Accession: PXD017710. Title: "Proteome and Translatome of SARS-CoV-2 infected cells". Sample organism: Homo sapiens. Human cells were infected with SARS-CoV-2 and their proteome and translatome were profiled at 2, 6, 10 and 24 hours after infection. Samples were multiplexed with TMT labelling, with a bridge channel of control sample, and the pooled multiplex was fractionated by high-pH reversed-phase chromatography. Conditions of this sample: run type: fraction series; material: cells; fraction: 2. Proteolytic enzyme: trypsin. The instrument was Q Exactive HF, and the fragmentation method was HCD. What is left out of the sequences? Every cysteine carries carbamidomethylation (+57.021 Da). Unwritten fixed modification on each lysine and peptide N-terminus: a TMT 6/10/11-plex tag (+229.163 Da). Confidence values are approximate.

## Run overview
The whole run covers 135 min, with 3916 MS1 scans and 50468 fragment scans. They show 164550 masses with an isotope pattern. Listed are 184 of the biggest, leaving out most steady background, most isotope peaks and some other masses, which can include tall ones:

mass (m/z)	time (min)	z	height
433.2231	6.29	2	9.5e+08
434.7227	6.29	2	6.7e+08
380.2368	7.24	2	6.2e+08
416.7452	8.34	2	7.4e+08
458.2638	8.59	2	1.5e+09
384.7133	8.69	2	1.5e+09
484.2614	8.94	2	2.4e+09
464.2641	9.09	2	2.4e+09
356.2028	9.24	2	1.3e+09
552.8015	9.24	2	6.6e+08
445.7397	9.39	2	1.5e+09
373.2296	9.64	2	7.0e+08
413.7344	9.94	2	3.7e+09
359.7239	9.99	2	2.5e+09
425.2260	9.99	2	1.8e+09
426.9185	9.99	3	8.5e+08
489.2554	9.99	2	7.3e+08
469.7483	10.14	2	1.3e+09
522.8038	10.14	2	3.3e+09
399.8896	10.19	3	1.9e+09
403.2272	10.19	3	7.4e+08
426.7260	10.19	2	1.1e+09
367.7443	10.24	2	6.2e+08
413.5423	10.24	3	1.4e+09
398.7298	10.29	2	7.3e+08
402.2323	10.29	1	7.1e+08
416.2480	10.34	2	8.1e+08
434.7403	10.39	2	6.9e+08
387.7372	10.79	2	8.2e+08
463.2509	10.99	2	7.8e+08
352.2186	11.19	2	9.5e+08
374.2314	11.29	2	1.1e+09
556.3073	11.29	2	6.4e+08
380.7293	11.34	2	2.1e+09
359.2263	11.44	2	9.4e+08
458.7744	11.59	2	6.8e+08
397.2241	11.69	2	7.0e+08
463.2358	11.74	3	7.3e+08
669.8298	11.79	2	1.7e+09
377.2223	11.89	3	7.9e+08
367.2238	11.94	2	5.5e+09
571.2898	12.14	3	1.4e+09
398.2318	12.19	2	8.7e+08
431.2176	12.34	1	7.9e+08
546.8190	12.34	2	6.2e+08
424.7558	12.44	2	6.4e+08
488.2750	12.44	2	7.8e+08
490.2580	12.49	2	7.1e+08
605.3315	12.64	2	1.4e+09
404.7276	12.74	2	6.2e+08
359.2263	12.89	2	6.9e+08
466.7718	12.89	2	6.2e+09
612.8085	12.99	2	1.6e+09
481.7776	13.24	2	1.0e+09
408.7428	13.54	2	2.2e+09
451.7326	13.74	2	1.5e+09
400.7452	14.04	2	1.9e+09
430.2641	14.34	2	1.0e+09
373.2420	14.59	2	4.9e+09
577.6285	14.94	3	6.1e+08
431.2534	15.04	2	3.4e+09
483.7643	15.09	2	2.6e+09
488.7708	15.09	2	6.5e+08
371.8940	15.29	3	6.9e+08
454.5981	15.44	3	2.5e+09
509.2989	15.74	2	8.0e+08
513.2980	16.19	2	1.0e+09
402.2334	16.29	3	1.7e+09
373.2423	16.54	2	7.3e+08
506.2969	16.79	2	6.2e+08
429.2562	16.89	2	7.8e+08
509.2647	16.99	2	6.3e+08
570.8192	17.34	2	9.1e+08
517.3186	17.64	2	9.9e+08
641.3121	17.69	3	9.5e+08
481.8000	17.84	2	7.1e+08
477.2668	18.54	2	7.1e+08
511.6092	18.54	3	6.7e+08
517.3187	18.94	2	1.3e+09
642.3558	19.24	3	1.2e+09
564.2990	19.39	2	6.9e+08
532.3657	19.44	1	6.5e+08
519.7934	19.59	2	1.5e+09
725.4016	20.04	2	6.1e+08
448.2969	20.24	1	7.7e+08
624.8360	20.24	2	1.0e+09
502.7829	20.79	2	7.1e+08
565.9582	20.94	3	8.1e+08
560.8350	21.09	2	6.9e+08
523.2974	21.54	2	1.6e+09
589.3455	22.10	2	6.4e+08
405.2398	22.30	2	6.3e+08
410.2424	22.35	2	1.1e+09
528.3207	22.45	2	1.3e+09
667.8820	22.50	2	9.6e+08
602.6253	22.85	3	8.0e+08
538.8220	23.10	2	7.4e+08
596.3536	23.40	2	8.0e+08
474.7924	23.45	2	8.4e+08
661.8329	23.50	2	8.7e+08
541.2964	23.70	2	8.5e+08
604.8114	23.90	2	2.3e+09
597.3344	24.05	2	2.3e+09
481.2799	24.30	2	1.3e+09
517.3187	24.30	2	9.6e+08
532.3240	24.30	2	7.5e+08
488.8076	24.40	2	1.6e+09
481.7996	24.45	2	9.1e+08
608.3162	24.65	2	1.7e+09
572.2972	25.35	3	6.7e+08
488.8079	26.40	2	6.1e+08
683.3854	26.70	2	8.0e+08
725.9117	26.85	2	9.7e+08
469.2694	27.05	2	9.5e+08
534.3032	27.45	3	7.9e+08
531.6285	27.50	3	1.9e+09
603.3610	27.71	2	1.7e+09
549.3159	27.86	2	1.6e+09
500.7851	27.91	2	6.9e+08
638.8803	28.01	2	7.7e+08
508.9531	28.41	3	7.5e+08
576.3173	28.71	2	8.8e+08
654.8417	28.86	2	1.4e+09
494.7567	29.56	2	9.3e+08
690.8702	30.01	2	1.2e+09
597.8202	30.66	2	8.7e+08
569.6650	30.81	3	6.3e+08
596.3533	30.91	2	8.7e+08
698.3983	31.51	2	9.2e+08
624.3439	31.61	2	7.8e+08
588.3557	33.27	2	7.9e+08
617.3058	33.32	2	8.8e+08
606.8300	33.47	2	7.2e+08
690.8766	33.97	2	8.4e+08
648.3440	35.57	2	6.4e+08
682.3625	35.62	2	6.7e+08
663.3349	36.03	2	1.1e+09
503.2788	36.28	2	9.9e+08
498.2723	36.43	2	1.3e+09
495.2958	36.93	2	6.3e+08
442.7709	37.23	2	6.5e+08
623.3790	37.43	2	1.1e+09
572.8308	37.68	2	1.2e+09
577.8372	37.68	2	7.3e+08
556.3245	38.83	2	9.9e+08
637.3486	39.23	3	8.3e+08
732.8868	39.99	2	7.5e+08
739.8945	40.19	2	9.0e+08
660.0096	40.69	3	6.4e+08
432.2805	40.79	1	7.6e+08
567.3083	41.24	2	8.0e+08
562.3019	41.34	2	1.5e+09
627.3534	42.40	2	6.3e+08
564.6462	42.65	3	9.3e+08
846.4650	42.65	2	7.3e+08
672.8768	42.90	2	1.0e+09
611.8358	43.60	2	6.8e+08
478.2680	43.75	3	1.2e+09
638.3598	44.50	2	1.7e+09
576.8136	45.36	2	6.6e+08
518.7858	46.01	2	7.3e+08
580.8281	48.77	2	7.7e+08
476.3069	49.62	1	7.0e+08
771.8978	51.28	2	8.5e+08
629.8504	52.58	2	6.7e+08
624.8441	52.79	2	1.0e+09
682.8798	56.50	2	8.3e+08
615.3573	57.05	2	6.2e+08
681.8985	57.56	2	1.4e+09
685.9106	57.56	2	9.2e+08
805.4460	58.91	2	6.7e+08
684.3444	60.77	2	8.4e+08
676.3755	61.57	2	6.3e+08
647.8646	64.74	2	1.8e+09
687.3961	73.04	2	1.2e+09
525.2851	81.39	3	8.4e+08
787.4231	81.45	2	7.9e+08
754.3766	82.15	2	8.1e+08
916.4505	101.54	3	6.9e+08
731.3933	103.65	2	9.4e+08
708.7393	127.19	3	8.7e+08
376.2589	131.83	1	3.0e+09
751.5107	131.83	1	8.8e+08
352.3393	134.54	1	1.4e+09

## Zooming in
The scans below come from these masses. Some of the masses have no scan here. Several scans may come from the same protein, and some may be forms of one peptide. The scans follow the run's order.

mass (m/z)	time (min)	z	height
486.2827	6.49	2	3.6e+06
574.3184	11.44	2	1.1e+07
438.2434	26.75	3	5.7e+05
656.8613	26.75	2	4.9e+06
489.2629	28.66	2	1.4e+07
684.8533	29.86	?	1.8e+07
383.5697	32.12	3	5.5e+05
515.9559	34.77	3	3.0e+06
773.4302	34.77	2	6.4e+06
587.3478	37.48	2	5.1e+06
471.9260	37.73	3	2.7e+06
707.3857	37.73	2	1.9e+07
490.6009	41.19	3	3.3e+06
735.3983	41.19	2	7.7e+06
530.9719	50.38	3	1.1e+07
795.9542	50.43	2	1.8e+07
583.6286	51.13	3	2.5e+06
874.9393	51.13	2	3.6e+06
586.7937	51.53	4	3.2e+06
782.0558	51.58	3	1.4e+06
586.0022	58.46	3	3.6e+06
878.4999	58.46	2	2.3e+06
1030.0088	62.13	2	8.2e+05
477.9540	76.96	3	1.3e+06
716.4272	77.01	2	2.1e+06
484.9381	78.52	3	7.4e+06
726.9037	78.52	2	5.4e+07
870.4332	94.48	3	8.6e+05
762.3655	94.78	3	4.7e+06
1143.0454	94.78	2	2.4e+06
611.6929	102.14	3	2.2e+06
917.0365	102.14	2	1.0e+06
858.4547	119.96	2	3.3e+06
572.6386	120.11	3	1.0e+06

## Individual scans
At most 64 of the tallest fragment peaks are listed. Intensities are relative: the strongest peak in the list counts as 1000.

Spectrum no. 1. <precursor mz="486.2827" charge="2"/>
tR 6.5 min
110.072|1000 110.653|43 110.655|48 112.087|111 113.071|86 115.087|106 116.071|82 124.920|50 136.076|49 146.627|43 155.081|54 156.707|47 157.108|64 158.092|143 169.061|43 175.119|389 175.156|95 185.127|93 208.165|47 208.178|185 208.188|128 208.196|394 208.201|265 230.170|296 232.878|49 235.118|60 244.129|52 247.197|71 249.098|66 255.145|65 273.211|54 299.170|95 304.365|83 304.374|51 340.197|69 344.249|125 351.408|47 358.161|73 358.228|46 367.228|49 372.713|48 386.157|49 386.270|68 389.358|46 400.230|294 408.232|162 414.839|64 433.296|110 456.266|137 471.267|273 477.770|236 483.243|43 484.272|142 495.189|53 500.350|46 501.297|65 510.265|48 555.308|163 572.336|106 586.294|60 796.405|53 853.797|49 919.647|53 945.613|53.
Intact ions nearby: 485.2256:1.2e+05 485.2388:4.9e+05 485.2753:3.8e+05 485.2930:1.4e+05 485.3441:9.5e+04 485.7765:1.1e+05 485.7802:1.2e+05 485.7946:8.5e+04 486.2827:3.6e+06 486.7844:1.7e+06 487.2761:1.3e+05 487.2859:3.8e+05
Best hit: RDAPAGR
Estimated confidence: 0.90
Marked peaks:
mz,ion
175.12,y1
400.23,y4
471.27,y5
586.29,y6
386.27,b1
501.30,b2
572.34,b3
157.11,y1-H2O
158.09,y1-NH3
484.27,b2-NH3
555.31,b3-NH3
477.77,p-NH3++
112.09,Imm-R-NH3
230.17,intact tag

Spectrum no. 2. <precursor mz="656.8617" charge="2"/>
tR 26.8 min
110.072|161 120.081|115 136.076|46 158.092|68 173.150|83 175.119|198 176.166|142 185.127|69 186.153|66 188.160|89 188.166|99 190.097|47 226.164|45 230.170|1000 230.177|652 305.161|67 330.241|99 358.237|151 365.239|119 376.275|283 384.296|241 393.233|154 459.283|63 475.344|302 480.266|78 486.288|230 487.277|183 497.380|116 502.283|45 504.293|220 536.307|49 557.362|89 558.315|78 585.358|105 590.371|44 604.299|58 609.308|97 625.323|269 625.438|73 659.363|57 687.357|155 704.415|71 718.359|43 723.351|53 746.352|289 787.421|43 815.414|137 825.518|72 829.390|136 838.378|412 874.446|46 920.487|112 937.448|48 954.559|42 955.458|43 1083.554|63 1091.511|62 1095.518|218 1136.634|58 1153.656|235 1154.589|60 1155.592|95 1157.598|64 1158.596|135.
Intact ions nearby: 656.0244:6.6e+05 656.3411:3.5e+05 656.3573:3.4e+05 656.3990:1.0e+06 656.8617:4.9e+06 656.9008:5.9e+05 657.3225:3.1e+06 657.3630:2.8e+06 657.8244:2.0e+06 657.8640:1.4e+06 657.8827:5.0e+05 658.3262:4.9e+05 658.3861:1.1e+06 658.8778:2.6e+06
Best hit: YSENDVK
Estimated confidence: 0.99
Marked peaks:
mz,ion
376.28,y1
475.34,y2
590.37,y3
704.42,y4
920.49,y6
393.23,b1
480.27,b2
609.31,b3
723.35,b4
838.38,b5
937.45,b6
365.24,a1
136.08,Imm-Y
230.17,intact tag

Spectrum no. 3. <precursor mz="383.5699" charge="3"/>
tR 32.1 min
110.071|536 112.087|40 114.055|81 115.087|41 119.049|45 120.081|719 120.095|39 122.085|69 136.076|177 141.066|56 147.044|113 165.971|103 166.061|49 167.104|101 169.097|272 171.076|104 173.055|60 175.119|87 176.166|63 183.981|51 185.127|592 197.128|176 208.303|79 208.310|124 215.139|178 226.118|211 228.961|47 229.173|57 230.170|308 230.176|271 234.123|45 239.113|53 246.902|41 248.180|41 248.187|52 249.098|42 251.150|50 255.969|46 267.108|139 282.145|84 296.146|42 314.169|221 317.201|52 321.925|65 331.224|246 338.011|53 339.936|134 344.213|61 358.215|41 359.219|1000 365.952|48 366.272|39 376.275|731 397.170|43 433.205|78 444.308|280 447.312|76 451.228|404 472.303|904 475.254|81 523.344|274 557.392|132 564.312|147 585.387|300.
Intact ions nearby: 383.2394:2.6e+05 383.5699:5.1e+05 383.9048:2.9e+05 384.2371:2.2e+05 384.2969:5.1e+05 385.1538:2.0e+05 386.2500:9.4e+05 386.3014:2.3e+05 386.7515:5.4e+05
Best hit: ELLEFLR
Estimated confidence: 0.25
Lower-ranked matches: another sequence or form 0.75
Marked peaks:
mz,ion
175.12,y1
564.31,y4
359.22,b1
472.30,b2
585.39,b3
331.22,a1
444.31,a2
557.39,a3
112.09,Imm-R-NH3
120.08,Imm-F

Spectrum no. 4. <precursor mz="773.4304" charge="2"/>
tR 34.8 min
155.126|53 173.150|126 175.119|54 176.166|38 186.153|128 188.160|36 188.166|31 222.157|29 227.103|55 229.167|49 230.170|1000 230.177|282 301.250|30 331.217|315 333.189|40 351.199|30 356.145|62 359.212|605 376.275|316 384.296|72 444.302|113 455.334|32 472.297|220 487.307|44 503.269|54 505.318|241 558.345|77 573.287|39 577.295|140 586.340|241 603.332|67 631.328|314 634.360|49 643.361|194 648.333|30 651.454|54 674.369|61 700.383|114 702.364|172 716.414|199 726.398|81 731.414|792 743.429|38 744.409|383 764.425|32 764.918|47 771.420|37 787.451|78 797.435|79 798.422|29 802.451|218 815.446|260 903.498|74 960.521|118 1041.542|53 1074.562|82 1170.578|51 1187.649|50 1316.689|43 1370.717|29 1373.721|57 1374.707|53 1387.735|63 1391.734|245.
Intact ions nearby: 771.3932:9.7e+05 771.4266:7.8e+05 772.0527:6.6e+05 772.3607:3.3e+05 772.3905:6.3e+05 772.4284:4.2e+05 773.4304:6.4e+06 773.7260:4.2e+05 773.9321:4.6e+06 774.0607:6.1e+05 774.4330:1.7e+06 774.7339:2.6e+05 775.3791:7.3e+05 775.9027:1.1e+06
Best hit: ELNGTAPEEK
Estimated confidence: 0.99
Marked peaks:
mz,ion
376.28,y1
505.32,y2
634.36,y3
731.41,y4
802.45,y5
903.50,y6
960.52,y7
1074.56,y8
1187.65,y9
359.21,b1
472.30,b2
586.34,b3
643.36,b4
744.41,b5
815.45,b6
1041.54,b8
1170.58,b9
487.31,y2-H2O
726.40,b5-H2O
797.44,b6-H2O
798.42,b6-NH3
331.22,a1
444.30,a2
558.35,a3
716.41,a5
787.45,a6
764.43,p-H2O++
764.92,p-NH3++
227.10,int(PE)
356.15,int(PEE)
230.17,intact tag

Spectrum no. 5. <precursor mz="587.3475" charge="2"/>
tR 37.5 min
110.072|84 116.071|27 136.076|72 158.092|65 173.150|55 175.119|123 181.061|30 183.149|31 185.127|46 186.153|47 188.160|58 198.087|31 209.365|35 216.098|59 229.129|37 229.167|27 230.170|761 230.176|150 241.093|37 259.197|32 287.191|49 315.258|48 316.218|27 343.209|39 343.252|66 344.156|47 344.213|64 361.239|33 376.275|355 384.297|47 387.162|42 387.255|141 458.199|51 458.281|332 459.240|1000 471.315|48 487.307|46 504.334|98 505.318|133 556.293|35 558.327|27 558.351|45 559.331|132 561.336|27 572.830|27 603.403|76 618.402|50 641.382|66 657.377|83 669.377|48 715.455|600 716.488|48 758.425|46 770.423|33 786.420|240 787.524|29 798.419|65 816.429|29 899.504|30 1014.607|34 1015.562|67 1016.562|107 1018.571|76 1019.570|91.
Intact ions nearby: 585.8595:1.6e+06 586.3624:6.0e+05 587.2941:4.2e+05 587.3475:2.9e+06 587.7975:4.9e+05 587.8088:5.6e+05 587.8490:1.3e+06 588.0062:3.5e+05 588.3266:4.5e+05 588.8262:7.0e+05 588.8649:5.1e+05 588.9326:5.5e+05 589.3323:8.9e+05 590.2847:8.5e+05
Best hit: GGDPLEK
Estimated confidence: 0.99
Marked peaks:
mz,ion
376.28,y1
505.32,y2
618.40,y3
715.46,y4
287.19,b1
344.21,b2
459.24,b3
556.29,b4
669.38,b5
798.42,b6
487.31,y2-H2O
259.20,a1
316.22,a2
641.38,a5
770.42,a6
230.17,intact tag

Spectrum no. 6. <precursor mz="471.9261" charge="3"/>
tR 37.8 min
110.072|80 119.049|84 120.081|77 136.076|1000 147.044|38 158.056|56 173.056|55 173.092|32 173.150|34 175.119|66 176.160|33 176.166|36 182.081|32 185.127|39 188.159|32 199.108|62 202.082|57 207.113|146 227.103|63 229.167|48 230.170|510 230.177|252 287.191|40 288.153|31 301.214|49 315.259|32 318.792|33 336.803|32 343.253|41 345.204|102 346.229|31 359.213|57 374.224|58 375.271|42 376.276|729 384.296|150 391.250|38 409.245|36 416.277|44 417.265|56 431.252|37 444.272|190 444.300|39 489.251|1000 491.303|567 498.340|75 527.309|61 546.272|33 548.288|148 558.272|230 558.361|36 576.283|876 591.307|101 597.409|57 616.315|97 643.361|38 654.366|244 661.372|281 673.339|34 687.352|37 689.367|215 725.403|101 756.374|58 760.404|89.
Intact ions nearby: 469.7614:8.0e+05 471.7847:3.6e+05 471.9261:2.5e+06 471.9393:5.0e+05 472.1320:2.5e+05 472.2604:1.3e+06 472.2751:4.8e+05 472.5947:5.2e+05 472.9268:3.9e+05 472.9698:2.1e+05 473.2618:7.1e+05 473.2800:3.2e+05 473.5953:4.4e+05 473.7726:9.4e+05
Best hit: GSDSIAYDK
Estimated confidence: 0.99
Marked peaks:
mz,ion
376.28,y1
491.30,y2
654.37,y3
725.40,y4
287.19,b1
374.22,b2
489.25,b3
576.28,b4
689.37,b5
760.40,b6
558.27,b4-H2O
346.23,a2
548.29,a4
661.37,a5
185.13,int(IA)
136.08,Imm-Y
230.17,intact tag

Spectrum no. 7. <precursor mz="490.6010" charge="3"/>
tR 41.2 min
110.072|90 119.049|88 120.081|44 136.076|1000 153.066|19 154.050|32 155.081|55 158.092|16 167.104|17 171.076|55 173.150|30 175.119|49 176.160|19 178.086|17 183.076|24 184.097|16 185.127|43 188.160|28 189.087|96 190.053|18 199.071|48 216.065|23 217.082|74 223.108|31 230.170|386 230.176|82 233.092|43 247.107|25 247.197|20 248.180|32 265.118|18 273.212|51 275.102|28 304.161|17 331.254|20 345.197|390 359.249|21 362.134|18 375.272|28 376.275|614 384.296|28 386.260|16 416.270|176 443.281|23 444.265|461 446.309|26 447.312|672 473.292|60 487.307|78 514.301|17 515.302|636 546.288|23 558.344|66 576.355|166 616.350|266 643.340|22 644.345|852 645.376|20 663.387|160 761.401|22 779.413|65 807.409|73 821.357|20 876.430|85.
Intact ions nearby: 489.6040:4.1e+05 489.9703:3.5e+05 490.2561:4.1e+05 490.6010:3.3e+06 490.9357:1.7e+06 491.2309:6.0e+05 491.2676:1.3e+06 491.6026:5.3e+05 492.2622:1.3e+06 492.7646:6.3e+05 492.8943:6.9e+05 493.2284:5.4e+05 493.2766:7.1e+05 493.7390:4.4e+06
Best hit: DVAEYSEAK
Estimated confidence: 0.99
Marked peaks:
mz,ion
376.28,y1
447.31,y2
576.36,y3
663.39,y4
345.20,b1
444.27,b2
515.30,b3
644.35,b4
807.41,b5
359.25,y1-NH3
558.34,y3-H2O
645.38,y4-H2O
876.43,b6-H2O
416.27,a2
487.31,a3
616.35,a4
779.41,a5
189.09,int(SE-CO)
199.07,int(SE-H2O)
217.08,int(SE)
136.08,Imm-Y
230.17,intact tag

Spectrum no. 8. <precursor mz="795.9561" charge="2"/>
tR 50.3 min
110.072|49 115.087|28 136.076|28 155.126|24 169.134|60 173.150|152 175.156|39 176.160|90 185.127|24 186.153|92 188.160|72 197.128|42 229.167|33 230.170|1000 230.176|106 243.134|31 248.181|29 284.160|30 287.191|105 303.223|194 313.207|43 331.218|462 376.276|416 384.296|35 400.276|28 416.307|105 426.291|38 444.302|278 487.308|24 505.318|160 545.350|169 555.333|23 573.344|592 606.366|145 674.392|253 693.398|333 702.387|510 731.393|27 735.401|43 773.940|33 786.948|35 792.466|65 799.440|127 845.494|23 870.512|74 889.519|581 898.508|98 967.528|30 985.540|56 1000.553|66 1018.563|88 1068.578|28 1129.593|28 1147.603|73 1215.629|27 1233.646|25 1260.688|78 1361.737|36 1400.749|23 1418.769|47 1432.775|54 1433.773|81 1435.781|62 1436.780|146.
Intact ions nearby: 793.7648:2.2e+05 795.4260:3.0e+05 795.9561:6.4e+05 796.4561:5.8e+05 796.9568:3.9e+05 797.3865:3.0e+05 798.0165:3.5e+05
Best hit: TLEEPVSTEK
Estimated confidence: 0.99
Marked peaks:
mz,ion
376.28,y1
505.32,y2
606.37,y3
693.40,y4
792.47,y5
889.52,y6
1018.56,y7
1147.60,y8
1260.69,y9
331.22,b1
444.30,b2
573.34,b3
702.39,b4
799.44,b5
898.51,b6
985.54,b7
1215.63,b9
487.31,y2-H2O
1000.55,y7-H2O
1129.59,y8-H2O
426.29,b2-H2O
555.33,b3-H2O
967.53,b7-H2O
1068.58,b8-H2O
303.22,a1
416.31,a2
545.35,a3
674.39,a4
870.51,a6
786.95,p-H2O++
169.13,int(PV-CO)
197.13,int(PV)
243.13,int(LE)
284.16,int(PVS)
230.17,intact tag

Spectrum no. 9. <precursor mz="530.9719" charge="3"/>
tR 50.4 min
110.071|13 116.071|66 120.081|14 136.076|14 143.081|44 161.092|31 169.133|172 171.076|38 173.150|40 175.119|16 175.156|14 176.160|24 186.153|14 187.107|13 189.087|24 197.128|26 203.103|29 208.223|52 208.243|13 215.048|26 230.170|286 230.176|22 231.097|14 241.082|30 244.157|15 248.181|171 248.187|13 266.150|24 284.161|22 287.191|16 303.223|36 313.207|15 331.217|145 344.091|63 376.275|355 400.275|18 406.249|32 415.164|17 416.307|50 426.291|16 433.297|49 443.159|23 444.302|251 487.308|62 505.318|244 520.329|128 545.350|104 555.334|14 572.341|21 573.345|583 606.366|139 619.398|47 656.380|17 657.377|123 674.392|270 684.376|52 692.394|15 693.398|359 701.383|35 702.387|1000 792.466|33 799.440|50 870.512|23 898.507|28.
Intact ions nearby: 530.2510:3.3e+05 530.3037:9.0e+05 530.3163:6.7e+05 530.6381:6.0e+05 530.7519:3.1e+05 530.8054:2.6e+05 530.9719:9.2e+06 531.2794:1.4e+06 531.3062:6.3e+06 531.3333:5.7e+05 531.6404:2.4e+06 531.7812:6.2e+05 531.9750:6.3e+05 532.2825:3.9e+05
The same neutral mass as scan 8, in a different charge state and at about the same time. The peaks in common include scan 8's b4, b5, b6, y1, y2, y3, y4 and y5.
Best hit: TLEEPVSTEK
Estimated confidence: 0.99
Marked peaks:
mz,ion
376.28,y1
505.32,y2
606.37,y3
693.40,y4
792.47,y5
331.22,b1
444.30,b2
573.35,b3
702.39,b4
799.44,b5
898.51,b6
487.31,y2-H2O
244.16,y2-H2O++
426.29,b2-H2O
555.33,b3-H2O
684.38,b4-H2O
303.22,a1
416.31,a2
545.35,a3
674.39,a4
870.51,a6
161.09,int(ST-CO)
169.13,int(PV-CO)
171.08,int(ST-H2O)
187.11,int(VS)
189.09,int(ST)
197.13,int(PV)
203.10,int(TE-CO)
231.10,int(TE)
266.15,int(PVS-H2O)
284.16,int(PVS)
230.17,intact tag

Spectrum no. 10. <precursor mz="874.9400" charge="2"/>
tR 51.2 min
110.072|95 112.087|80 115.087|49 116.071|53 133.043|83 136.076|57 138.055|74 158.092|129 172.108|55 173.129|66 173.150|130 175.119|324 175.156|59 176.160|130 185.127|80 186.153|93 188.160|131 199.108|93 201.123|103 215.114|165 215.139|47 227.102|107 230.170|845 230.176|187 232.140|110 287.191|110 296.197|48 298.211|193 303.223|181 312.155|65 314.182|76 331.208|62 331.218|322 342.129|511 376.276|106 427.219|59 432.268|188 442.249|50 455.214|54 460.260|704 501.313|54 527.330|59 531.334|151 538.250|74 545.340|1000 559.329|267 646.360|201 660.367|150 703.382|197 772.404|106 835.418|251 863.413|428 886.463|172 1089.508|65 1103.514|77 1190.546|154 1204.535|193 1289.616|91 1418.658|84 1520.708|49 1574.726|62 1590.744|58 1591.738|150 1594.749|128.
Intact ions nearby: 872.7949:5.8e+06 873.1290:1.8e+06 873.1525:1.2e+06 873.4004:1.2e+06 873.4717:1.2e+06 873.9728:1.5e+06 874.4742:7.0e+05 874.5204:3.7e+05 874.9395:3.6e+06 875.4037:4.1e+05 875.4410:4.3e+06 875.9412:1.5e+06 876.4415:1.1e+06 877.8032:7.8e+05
Best hit: TEVSGCPEDLTVGR
Estimated confidence: 0.99
Marked peaks:
mz,ion
175.12,y1
232.14,y2
331.21,y3
545.34,y5
660.37,y6
886.46,y8
1103.51,y10
1190.55,y11
1289.62,y12
331.22,b1
460.26,b2
559.33,b3
646.36,b4
703.38,b5
863.41,b6
1089.51,b8
1204.54,b9
1418.66,b11
158.09,y1-NH3
215.11,y2-NH3
314.18,y3-NH3
527.33,y5-H2O
442.25,b2-H2O
303.22,a1
432.27,a2
531.33,a3
835.42,a6
173.13,int(TV-CO)
199.11,int(PE-CO)
201.12,int(TV)
215.14,int(LT)
227.10,int(PE)
342.13,int(PED)
455.21,int(PEDL)
112.09,Imm-R-NH3
133.04,Imm-C(cam)
230.17,intact tag

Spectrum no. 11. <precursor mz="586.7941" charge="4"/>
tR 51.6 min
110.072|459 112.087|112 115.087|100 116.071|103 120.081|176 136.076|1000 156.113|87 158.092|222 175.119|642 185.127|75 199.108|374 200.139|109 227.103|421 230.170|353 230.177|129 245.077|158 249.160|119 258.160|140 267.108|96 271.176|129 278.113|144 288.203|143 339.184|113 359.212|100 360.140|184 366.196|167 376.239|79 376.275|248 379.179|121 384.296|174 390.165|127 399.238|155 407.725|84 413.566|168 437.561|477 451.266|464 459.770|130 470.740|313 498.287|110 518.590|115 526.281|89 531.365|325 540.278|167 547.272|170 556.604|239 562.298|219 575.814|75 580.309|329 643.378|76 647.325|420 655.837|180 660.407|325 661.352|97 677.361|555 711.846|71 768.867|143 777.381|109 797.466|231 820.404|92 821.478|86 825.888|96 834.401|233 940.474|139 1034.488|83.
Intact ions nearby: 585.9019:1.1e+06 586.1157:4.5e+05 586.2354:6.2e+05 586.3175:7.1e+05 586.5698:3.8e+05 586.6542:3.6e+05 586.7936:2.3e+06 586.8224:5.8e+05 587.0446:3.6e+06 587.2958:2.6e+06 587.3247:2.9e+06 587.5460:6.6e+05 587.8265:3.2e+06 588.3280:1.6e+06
Best hit: ERYFDRVDENNPEYLR
Estimated confidence: 0.99
Marked peaks:
mz,ion
175.12,y1
288.20,y2
451.27,y3
580.31,y4
677.36,y5
339.18,y5++
1034.49,y8
359.21,b1
258.16,b2++
940.47,b5
470.74,b5++
366.20,b6+++
655.84,b8++
437.56,b8+++
777.38,b10++
518.59,b10+++
834.40,b11++
556.60,b11+++
158.09,y1-NH3
271.18,y2-NH3
562.30,y4-H2O
498.29,b2-NH3
661.35,b3-NH3
540.28,b6-NH3++
647.33,b8-NH3++
711.85,b9-NH3++
768.87,b10-NH3++
825.89,b11-NH3++
199.11,int(PE-CO)
227.10,int(PE)
245.08,int(DE)
390.17,int(PEY)
112.09,Imm-R-NH3
120.08,Imm-F
136.08,Imm-Y
230.17,intact tag

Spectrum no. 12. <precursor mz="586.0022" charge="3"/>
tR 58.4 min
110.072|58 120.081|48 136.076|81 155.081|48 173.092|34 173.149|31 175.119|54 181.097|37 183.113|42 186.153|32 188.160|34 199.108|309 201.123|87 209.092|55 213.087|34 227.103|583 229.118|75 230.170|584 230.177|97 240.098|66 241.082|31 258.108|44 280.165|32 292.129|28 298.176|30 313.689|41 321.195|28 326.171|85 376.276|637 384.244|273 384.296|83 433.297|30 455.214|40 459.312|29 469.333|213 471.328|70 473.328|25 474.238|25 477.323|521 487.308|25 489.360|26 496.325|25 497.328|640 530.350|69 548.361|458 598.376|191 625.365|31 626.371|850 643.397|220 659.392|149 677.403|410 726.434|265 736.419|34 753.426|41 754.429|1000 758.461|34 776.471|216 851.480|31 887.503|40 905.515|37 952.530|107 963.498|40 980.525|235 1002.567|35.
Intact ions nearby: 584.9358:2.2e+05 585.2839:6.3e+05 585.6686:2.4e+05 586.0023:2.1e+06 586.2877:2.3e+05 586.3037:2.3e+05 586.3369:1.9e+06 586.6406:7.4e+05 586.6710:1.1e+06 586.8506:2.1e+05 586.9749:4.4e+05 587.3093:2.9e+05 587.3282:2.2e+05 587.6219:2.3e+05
Best hit: PGLEQPEVEATK
Estimated confidence: 0.99
Marked peaks:
mz,ion
376.28,y1
477.32,y2
548.36,y3
677.40,y4
776.47,y5
905.52,y6
1002.57,y7
384.24,b2
497.33,b3
626.37,b4
754.43,b5
851.48,b6
980.53,b7
459.31,y2-H2O
530.35,y3-H2O
659.39,y4-H2O
758.46,y5-H2O
887.50,y6-H2O
736.42,b5-H2O
963.50,b7-NH3
469.33,a3
598.38,a4
726.43,a5
952.53,a7
155.08,int(AT-H2O)
173.09,int(AT)
199.11,int(PE-CO)
201.12,int(EV-CO)
209.09,int(PE-H2O)
227.10,int(PE)
229.12,int(EV)
240.10,int(EQ-H2O)
258.11,int(EQ)
326.17,int(PEV)
455.21,int(PEVE)
230.17,intact tag

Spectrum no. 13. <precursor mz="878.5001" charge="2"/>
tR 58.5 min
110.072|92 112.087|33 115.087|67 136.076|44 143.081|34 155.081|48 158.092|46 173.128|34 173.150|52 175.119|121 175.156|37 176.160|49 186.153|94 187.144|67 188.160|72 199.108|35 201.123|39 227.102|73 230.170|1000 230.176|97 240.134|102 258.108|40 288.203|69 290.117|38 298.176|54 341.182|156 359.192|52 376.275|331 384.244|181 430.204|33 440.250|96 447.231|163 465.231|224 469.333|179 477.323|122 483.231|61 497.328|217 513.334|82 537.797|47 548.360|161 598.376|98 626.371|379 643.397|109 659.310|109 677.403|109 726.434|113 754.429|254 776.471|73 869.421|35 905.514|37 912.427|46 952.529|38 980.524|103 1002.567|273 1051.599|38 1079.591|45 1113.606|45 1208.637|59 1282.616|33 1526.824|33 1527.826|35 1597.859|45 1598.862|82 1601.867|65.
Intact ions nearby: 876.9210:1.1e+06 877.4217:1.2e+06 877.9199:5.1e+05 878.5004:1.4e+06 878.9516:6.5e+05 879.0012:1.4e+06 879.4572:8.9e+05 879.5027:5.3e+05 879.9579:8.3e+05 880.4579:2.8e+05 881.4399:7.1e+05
The same neutral mass as scan 12, in a different charge state and at about the same time. The peaks in common include that scan's b7, y1, y2, y3, y4, y5, y6 and y7.
Best hit: PGLEQPEVEATK
Estimated confidence: 0.99
Marked peaks:
mz,ion
376.28,y1
477.32,y2
548.36,y3
677.40,y4
776.47,y5
905.51,y6
1002.57,y7
384.24,b2
497.33,b3
626.37,b4
754.43,b5
980.52,b7
1079.59,b8
1208.64,b9
1113.61,y8-NH3
469.33,a3
598.38,a4
726.43,a5
952.53,a7
1051.60,a8
230.17,intact tag

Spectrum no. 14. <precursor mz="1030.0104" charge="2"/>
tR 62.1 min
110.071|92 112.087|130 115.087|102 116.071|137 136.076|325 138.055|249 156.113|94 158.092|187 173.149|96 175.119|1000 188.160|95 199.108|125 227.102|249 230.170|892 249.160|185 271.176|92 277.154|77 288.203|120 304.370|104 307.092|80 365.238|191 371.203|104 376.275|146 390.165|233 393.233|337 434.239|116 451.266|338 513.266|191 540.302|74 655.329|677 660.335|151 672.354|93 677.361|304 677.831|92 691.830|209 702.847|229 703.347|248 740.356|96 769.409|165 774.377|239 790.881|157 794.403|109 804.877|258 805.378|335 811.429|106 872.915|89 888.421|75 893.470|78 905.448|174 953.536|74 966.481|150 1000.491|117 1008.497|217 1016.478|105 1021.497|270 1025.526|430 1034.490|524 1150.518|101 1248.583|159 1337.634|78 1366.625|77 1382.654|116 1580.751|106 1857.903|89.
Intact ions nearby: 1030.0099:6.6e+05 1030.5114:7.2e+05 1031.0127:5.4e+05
Relative to scan 11, this peptide measures about 285.14 Da lighter. Shared peaks include scan 11's y1, y2, y3, y5 and y8. Moved by the same mass, divided by the ion's charge: that scan's b5 to 655.33 (b3 here), b11++ to 691.83 (b9++ here).
Best hit: YFDRVDENNPEYLR
Estimated confidence: 0.99
Marked peaks:
mz,ion
175.12,y1
288.20,y2
451.27,y3
677.36,y5
905.45,y7
1034.49,y8
1248.58,y10
702.85,y11++
393.23,b1
540.30,b2
655.33,b3
811.43,b4
1025.53,b6
1382.65,b9
691.83,b9++
740.36,b10++
804.88,b11++
158.09,y1-NH3
271.18,y2-NH3
434.24,y3-NH3
660.34,y5-NH3
774.38,y6-NH3
888.42,y7-NH3
1016.48,y8-H2O
794.40,b4-NH3
893.47,b5-NH3
1008.50,b6-NH3
365.24,a1
1021.50,p-NH3++
199.11,int(PE-CO)
227.10,int(PE)
249.16,int(YL-CO)
277.15,int(YL)
371.20,int(DRV)
390.17,int(PEY)
112.09,Imm-R-NH3
136.08,Imm-Y
230.17,intact tag
703.35,y11++ 13C
805.38,b11++ 13C

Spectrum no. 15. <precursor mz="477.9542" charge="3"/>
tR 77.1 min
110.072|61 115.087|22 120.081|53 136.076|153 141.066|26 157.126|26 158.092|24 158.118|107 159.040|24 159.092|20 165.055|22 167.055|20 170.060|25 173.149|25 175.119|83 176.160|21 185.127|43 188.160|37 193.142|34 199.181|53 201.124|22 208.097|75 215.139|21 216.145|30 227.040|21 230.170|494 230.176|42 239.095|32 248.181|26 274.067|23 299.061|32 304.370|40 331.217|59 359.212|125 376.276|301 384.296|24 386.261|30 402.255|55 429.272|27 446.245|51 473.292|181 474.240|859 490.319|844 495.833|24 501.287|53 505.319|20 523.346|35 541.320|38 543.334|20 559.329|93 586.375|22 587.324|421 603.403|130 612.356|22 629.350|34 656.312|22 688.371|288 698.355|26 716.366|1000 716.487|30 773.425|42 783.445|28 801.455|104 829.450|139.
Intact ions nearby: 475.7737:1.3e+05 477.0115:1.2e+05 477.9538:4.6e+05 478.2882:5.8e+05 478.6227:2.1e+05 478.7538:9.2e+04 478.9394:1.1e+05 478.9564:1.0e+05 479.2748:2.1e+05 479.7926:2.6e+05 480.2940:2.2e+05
Best hit: EDLELINK
Estimated confidence: 0.99
Marked peaks:
mz,ion
376.28,y1
490.32,y2
603.40,y3
716.49,y4
359.21,b1
474.24,b2
587.32,b3
716.37,b4
829.45,b5
473.29,y2-NH3
586.38,y3-NH3
698.36,b4-H2O
331.22,a1
446.25,a2
559.33,a3
688.37,a4
801.46,a5
230.17,intact tag

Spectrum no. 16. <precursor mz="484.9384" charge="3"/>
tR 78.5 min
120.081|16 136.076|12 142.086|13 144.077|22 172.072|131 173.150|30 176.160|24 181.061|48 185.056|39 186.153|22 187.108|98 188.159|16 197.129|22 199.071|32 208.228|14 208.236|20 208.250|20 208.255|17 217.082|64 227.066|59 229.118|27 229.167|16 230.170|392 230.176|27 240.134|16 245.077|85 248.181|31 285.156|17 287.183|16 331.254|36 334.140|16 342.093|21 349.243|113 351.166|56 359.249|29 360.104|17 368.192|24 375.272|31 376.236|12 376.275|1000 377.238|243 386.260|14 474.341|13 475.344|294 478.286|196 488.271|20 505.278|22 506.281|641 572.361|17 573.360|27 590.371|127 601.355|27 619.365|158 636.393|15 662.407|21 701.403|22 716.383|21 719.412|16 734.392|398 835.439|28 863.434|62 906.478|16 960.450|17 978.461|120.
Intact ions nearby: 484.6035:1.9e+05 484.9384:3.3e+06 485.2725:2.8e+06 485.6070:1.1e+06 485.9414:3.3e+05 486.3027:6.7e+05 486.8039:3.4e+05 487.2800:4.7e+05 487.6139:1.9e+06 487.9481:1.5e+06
Best hit: FELDEDVK
Estimated confidence: 0.99
Marked peaks:
mz,ion
376.28,y1
475.34,y2
590.37,y3
719.41,y4
377.24,b1
506.28,b2
619.37,b3
734.39,b4
863.43,b5
978.46,b6
359.25,y1-NH3
572.36,y3-H2O
701.40,y4-H2O
488.27,b2-H2O
601.36,b3-H2O
716.38,b4-H2O
960.45,b6-H2O
349.24,a1
478.29,a2
835.44,a5
217.08,int(DE-CO)
227.07,int(DE-H2O)
229.12,int(LD)
245.08,int(DE)
342.09,int(DED-H2O)
360.10,int(DED)
120.08,Imm-F
230.17,intact tag

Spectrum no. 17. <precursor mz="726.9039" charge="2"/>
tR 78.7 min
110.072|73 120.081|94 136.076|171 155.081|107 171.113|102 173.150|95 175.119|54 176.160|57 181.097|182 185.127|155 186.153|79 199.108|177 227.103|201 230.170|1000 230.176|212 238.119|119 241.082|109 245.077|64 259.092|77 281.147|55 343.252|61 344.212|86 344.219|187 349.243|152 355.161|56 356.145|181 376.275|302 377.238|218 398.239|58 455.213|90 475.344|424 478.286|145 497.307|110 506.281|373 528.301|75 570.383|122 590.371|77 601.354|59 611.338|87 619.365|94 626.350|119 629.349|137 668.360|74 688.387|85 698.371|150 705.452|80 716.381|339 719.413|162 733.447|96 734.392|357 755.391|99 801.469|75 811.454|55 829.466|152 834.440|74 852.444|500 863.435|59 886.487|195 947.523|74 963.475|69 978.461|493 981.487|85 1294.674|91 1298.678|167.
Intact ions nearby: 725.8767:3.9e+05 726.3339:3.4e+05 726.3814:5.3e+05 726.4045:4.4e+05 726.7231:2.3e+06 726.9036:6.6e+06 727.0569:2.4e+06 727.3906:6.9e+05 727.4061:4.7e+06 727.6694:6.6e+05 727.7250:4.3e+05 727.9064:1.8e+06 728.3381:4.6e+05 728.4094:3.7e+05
The same neutral mass as scan 16, at another charge and at about the same time. Shared peaks include that scan's b3, b4, b5, b6, y1, y2, y3 and y4.
Best hit: FELDEDVK
Estimated confidence: 0.99
Marked peaks:
mz,ion
376.28,y1
475.34,y2
590.37,y3
719.41,y4
834.44,y5
947.52,y6
377.24,b1
506.28,b2
619.37,b3
734.39,b4
863.44,b5
978.46,b6
601.35,b3-H2O
716.38,b4-H2O
349.24,a1
478.29,a2
120.08,Imm-F
230.17,intact tag

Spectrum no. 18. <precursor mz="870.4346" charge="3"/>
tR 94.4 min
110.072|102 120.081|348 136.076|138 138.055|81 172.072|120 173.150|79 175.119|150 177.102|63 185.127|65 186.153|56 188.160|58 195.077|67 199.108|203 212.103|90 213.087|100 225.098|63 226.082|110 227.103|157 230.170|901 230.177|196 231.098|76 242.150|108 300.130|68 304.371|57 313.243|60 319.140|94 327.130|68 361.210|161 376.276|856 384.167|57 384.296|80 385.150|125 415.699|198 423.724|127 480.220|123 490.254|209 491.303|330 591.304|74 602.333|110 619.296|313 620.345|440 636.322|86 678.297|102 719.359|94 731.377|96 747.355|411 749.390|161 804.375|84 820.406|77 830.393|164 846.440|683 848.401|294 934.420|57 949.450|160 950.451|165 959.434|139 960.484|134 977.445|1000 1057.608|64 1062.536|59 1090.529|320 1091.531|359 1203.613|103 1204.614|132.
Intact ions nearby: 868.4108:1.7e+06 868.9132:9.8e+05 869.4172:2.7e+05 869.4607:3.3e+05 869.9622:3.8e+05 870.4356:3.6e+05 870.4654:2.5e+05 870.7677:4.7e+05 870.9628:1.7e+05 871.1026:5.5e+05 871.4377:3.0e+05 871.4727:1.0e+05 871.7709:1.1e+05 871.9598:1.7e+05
Best hit: MEEQTEILQNGFNPEEDK
Estimated confidence: 0.99
Marked peaks:
mz,ion
376.28,y1
491.30,y2
620.35,y3
749.39,y4
846.44,y5
423.72,y5++
960.48,y6
361.21,b1
490.25,b2
619.30,b3
747.36,b4
848.40,b5
977.45,b6
1090.53,b7
1203.61,b8
602.33,y3-H2O
731.38,y4-H2O
830.39,b5-H2O
959.43,b6-H2O
591.30,a3
719.36,a4
820.41,a5
949.45,a6
1062.54,a7
172.07,int(NG)
199.11,int(PE-CO)
212.10,int(NP)
213.09,int(TE-H2O)
227.10,int(PE)
231.10,int(TE)
242.15,int(LQ)
300.13,int(QNG)
319.14,int(NGF)
120.08,Imm-F
230.17,intact tag
950.45,a6 13C
1091.53,b7 13C
1204.61,b8 13C

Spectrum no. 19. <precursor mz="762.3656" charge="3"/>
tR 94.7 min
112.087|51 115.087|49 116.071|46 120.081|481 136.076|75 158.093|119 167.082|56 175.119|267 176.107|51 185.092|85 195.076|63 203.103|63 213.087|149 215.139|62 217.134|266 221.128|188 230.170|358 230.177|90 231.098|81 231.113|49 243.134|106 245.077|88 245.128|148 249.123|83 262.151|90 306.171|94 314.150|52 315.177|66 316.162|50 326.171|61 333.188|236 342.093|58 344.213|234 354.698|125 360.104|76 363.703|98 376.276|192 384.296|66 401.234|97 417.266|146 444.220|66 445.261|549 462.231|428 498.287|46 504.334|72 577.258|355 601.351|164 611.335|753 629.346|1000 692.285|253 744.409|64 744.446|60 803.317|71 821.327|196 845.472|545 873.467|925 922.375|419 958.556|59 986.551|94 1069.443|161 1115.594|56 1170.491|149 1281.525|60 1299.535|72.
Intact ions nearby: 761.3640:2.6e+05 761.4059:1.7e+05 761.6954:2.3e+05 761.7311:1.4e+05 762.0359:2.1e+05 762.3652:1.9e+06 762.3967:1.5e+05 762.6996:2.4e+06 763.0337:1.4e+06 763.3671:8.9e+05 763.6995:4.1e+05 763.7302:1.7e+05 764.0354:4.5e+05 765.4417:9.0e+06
Best hit: NTPSPFIETFTEDDEASR
Estimated confidence: 0.99
Marked peaks:
mz,ion
175.12,y1
262.15,y2
333.19,y3
462.23,y4
577.26,y5
692.29,y6
821.33,y7
922.38,y8
1069.44,y9
1170.49,y10
1299.54,y11
344.21,b1
445.26,b2
629.35,b4
873.47,b6
986.55,b7
1115.59,b8
158.09,y1-NH3
315.18,y3-H2O
316.16,y3-NH3
444.22,y4-H2O
803.32,y7-H2O
1281.53,y11-H2O
611.34,b4-H2O
417.27,a2
601.35,a4
845.47,a6
958.56,a7
167.08,int(PS-H2O)
185.09,int(PS)
203.10,int(ET-CO)
213.09,int(ET-H2O)
215.14,int(IE-CO)
217.13,int(PF-CO)
221.13,int(TF-CO)
231.10,int(ET)
231.11,int(TF-H2O)
243.13,int(IE)
245.08,int(ED)
245.13,int(PF)
249.12,int(TF)
342.09,int(EDD-H2O)
360.10,int(EDD)
112.09,Imm-R-NH3
120.08,Imm-F
230.17,intact tag

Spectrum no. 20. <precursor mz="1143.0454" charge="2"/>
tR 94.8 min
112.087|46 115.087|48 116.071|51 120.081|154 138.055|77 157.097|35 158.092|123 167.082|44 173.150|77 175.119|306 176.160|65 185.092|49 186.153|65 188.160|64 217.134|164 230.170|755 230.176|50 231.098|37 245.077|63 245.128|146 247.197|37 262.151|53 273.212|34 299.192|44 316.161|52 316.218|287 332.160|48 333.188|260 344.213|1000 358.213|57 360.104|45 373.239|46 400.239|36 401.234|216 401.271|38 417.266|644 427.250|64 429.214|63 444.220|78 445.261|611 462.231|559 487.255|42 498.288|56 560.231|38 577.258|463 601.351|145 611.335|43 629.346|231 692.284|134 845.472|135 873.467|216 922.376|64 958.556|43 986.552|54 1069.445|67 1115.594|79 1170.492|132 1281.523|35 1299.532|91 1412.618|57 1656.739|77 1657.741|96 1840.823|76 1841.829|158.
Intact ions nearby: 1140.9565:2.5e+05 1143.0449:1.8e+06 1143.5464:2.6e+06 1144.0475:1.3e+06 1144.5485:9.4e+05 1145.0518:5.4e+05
Same neutral mass as scan 19, in a different charge state and at about the same time. Recurring here: scan 19's y3, y4, y5, y6, y8, y9, y10 and y11.
Best hit: NTPSPFIETFTEDDEASR
Estimated confidence: 0.99
Marked peaks:
mz,ion
175.12,y1
262.15,y2
333.19,y3
462.23,y4
577.26,y5
692.28,y6
922.38,y8
1069.45,y9
1170.49,y10
1299.53,y11
1412.62,y12
1656.74,y14
1840.82,y16
344.21,b1
445.26,b2
629.35,b4
873.47,b6
986.55,b7
1115.59,b8
158.09,y1-NH3
316.16,y3-NH3
444.22,y4-H2O
560.23,y5-NH3
1281.52,y11-H2O
427.25,b2-H2O
611.34,b4-H2O
316.22,a1
417.27,a2
601.35,a4
845.47,a6
958.56,a7
157.10,int(PS-CO)
167.08,int(PS-H2O)
185.09,int(PS)
217.13,int(PF-CO)
231.10,int(ET)
245.08,int(ED)
245.13,int(PF)
332.16,int(SPF)
358.21,int(PFI)
360.10,int(EDD)
429.21,int(PSPF)
487.26,int(PFIE)
112.09,Imm-R-NH3
120.08,Imm-F
230.17,intact tag
1657.74,y14 13C
1841.83,y16 13C

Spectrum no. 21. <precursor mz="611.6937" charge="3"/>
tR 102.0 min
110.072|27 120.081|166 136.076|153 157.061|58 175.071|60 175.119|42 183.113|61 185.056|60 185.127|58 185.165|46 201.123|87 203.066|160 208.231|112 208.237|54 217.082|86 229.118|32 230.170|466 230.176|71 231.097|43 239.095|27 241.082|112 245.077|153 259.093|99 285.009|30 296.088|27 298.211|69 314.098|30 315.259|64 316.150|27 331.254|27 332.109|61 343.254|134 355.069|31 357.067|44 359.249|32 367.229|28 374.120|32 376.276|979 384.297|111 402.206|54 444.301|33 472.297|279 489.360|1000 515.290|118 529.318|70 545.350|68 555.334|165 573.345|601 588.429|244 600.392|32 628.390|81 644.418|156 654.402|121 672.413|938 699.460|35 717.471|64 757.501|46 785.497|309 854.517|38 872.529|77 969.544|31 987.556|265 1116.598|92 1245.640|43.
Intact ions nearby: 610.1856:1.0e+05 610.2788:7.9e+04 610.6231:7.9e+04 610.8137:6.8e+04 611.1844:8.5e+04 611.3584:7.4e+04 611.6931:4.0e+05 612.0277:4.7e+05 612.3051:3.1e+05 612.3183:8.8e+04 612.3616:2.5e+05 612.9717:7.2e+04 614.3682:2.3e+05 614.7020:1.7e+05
Best hit: IETVISDEEVIK
Estimated confidence: 0.99
Marked peaks:
mz,ion
376.28,y1
489.36,y2
588.43,y3
717.47,y4
343.25,b1
472.30,b2
573.35,b3
672.41,b4
785.50,b5
872.53,b6
987.56,b7
1116.60,b8
1245.64,b9
359.25,y1-NH3
699.46,y4-H2O
555.33,b3-H2O
654.40,b4-H2O
854.52,b6-H2O
969.54,b7-H2O
315.26,a1
444.30,a2
545.35,a3
644.42,a4
757.50,a5
175.07,int(SD-CO)
183.11,int(TV-H2O)
185.06,int(SD-H2O)
201.12,int(TV)
203.07,int(SD)
217.08,int(DE-CO)
229.12,int(EV)
231.10,int(ET)
241.08,int(EE-H2O)
245.08,int(DE)
259.09,int(EE)
314.10,int(SDE-H2O)
316.15,int(ISD)
332.11,int(SDE)
374.12,int(DEE)
230.17,intact tag

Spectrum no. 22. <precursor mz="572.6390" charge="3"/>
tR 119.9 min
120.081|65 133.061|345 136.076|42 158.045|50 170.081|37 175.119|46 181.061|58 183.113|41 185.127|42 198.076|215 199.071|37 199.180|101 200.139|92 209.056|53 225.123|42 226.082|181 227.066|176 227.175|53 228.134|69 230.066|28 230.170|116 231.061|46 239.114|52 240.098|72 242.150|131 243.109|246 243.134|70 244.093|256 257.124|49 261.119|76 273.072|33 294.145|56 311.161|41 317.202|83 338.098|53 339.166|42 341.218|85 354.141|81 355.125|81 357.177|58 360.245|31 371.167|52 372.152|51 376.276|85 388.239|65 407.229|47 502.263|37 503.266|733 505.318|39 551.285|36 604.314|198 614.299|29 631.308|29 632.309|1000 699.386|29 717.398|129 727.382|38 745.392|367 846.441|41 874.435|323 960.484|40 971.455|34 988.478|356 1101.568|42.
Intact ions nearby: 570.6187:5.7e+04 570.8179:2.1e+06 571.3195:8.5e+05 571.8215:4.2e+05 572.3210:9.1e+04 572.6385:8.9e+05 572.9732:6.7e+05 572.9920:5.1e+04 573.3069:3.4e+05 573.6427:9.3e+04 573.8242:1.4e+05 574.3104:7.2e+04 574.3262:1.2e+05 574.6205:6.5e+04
Best hit: SADELENLILQQN
Estimated confidence: 0.99
Marked peaks:
mz,ion
133.06,y1
261.12,y2
502.26,y4
317.20,b1
388.24,b2
503.27,b3
632.31,b4
745.39,b5
874.44,b6
988.48,b7
1101.57,b8
243.11,y2-H2O
244.09,y2-NH3
371.17,y3-H2O
372.15,y3-NH3
614.30,b4-H2O
727.38,b5-H2O
971.46,b7-NH3
360.25,a2
604.31,a4
717.40,a5
846.44,a6
960.48,a7
199.18,int(LI-CO)
200.14,int(NL-CO)
225.12,int(EL-H2O)
227.18,int(LI)
228.13,int(NL)
242.15,int(LQ)
243.13,int(EL)
257.12,int(QQ)
339.17,int(LEN-H2O)
341.22,int(NLI)
357.18,int(LEN)
230.17,intact tag

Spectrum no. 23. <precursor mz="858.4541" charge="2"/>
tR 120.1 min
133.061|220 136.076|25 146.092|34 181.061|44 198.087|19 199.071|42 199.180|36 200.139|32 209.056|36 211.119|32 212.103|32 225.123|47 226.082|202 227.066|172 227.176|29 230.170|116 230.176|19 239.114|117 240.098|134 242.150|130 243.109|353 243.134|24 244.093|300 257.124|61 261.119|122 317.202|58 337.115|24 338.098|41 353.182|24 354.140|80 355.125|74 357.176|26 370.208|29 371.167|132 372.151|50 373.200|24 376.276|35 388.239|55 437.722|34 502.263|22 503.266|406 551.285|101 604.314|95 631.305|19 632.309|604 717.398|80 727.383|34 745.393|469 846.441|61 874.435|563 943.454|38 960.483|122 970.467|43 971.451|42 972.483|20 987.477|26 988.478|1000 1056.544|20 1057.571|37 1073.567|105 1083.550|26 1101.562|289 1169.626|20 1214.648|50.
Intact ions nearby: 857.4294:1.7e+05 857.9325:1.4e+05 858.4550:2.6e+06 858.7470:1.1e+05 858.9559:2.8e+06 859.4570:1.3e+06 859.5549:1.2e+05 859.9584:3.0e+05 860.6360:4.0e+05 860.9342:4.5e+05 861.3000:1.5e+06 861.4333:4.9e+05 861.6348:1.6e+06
Same neutral mass as scan 22, in a different charge state and at about the same time. Shared peaks include scan 22's b4, b5, b6, b7, b8, y1, y2 and y4.
Best hit: SADELENLILQQN
Estimated confidence: 0.99
Marked peaks:
mz,ion
133.06,y1
261.12,y2
502.26,y4
317.20,b1
388.24,b2
503.27,b3
632.31,b4
745.39,b5
874.44,b6
988.48,b7
1101.56,b8
1214.65,b9
243.11,y2-H2O
244.09,y2-NH3
371.17,y3-H2O
372.15,y3-NH3
727.38,b5-H2O
970.47,b7-H2O
971.45,b7-NH3
1083.55,b8-H2O
604.31,a4
717.40,a5
846.44,a6
960.48,a7
1073.57,a8
199.18,int(LI-CO)
225.12,int(EL-H2O)
227.18,int(LI)
242.15,int(LQ)
243.13,int(EL)
257.12,int(QQ)
357.18,int(LEN)
370.21,int(LQQ)
230.17,intact tag

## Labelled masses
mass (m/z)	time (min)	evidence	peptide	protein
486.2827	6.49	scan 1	RDAPAGR	RPL8
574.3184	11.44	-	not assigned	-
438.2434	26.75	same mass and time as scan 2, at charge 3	YSENDVK	CAPN7
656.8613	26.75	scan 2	YSENDVK	CAPN7
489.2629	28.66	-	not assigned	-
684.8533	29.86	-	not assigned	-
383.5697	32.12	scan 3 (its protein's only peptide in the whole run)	ELLEFLR (only a guess)	SNX22, if the peptide is right (rests on one peptide)
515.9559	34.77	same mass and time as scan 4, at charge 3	ELNGTAPEEK	PLAA
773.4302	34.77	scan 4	ELNGTAPEEK	PLAA
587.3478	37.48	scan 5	GGDPLEK	SCAF11
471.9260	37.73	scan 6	GSDSIAYDK	ADD1
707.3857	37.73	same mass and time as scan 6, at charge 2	GSDSIAYDK	ADD1
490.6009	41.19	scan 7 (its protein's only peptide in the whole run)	DVAEYSEAK	SLC26A6 (rests on one peptide)
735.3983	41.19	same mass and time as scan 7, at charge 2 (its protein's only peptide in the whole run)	DVAEYSEAK	SLC26A6 (rests on one peptide)
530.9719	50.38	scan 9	TLEEPVSTEK	SCAF11
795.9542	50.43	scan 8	TLEEPVSTEK	SCAF11
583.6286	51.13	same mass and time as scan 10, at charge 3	TEVSGCPEDLTVGR	NOL4L
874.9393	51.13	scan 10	TEVSGCPEDLTVGR	NOL4L
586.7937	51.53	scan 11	ERYFDRVDENNPEYLR	ADD1
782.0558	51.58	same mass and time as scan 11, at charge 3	ERYFDRVDENNPEYLR	ADD1
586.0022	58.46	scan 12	PGLEQPEVEATK	MVK
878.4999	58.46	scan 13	PGLEQPEVEATK	MVK
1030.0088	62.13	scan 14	YFDRVDENNPEYLR	ADD1
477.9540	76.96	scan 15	EDLELINK	MVK
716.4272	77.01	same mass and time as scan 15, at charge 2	EDLELINK	MVK
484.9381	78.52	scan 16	FELDEDVK	USP5
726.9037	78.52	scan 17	FELDEDVK	USP5
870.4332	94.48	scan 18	MEEQTEILQNGFNPEEDK	NOL11
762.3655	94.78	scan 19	NTPSPFIETFTEDDEASR	GCLC
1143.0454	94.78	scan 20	NTPSPFIETFTEDDEASR	GCLC
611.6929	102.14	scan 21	IETVISDEEVIK	NOL11
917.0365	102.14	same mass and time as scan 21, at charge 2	IETVISDEEVIK	NOL11
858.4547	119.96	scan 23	SADELENLILQQN	NOL4L (or a close relative)
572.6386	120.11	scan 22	SADELENLILQQN	NOL4L (or a close relative)

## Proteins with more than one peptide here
- Scans 5, 8 and 9: 2 peptides of Protein SCAF11 (SCAF11, Q99590). These scans cover residues 519-525 and 1451-1460 of its 1463 residues.
- Scans 6, 11 and 14: 3 peptides of Alpha-adducin (ADD1, P35611). These scans cover residues 22-37 and 132-140 of its 737 residues.
- Scans 10, 22 and 23: 2 peptides of Nucleolar protein 4-like (NOL4L, Q96MY1). These scans cover residues 143-156 and 424-436 of its 436 residues. 1 of the peptides could also come from a close relative.
- Scans 12, 13 and 15: 2 peptides of Mevalonate kinase (MVK, Q03426). These scans cover residues 180-187 and 346-357 of its 396 residues.
- Scans 18 and 21: 2 peptides of Nucleolar protein 11 (NOL11, Q9H8H0). These scans cover residues 143-154 and 539-556 of its 719 residues.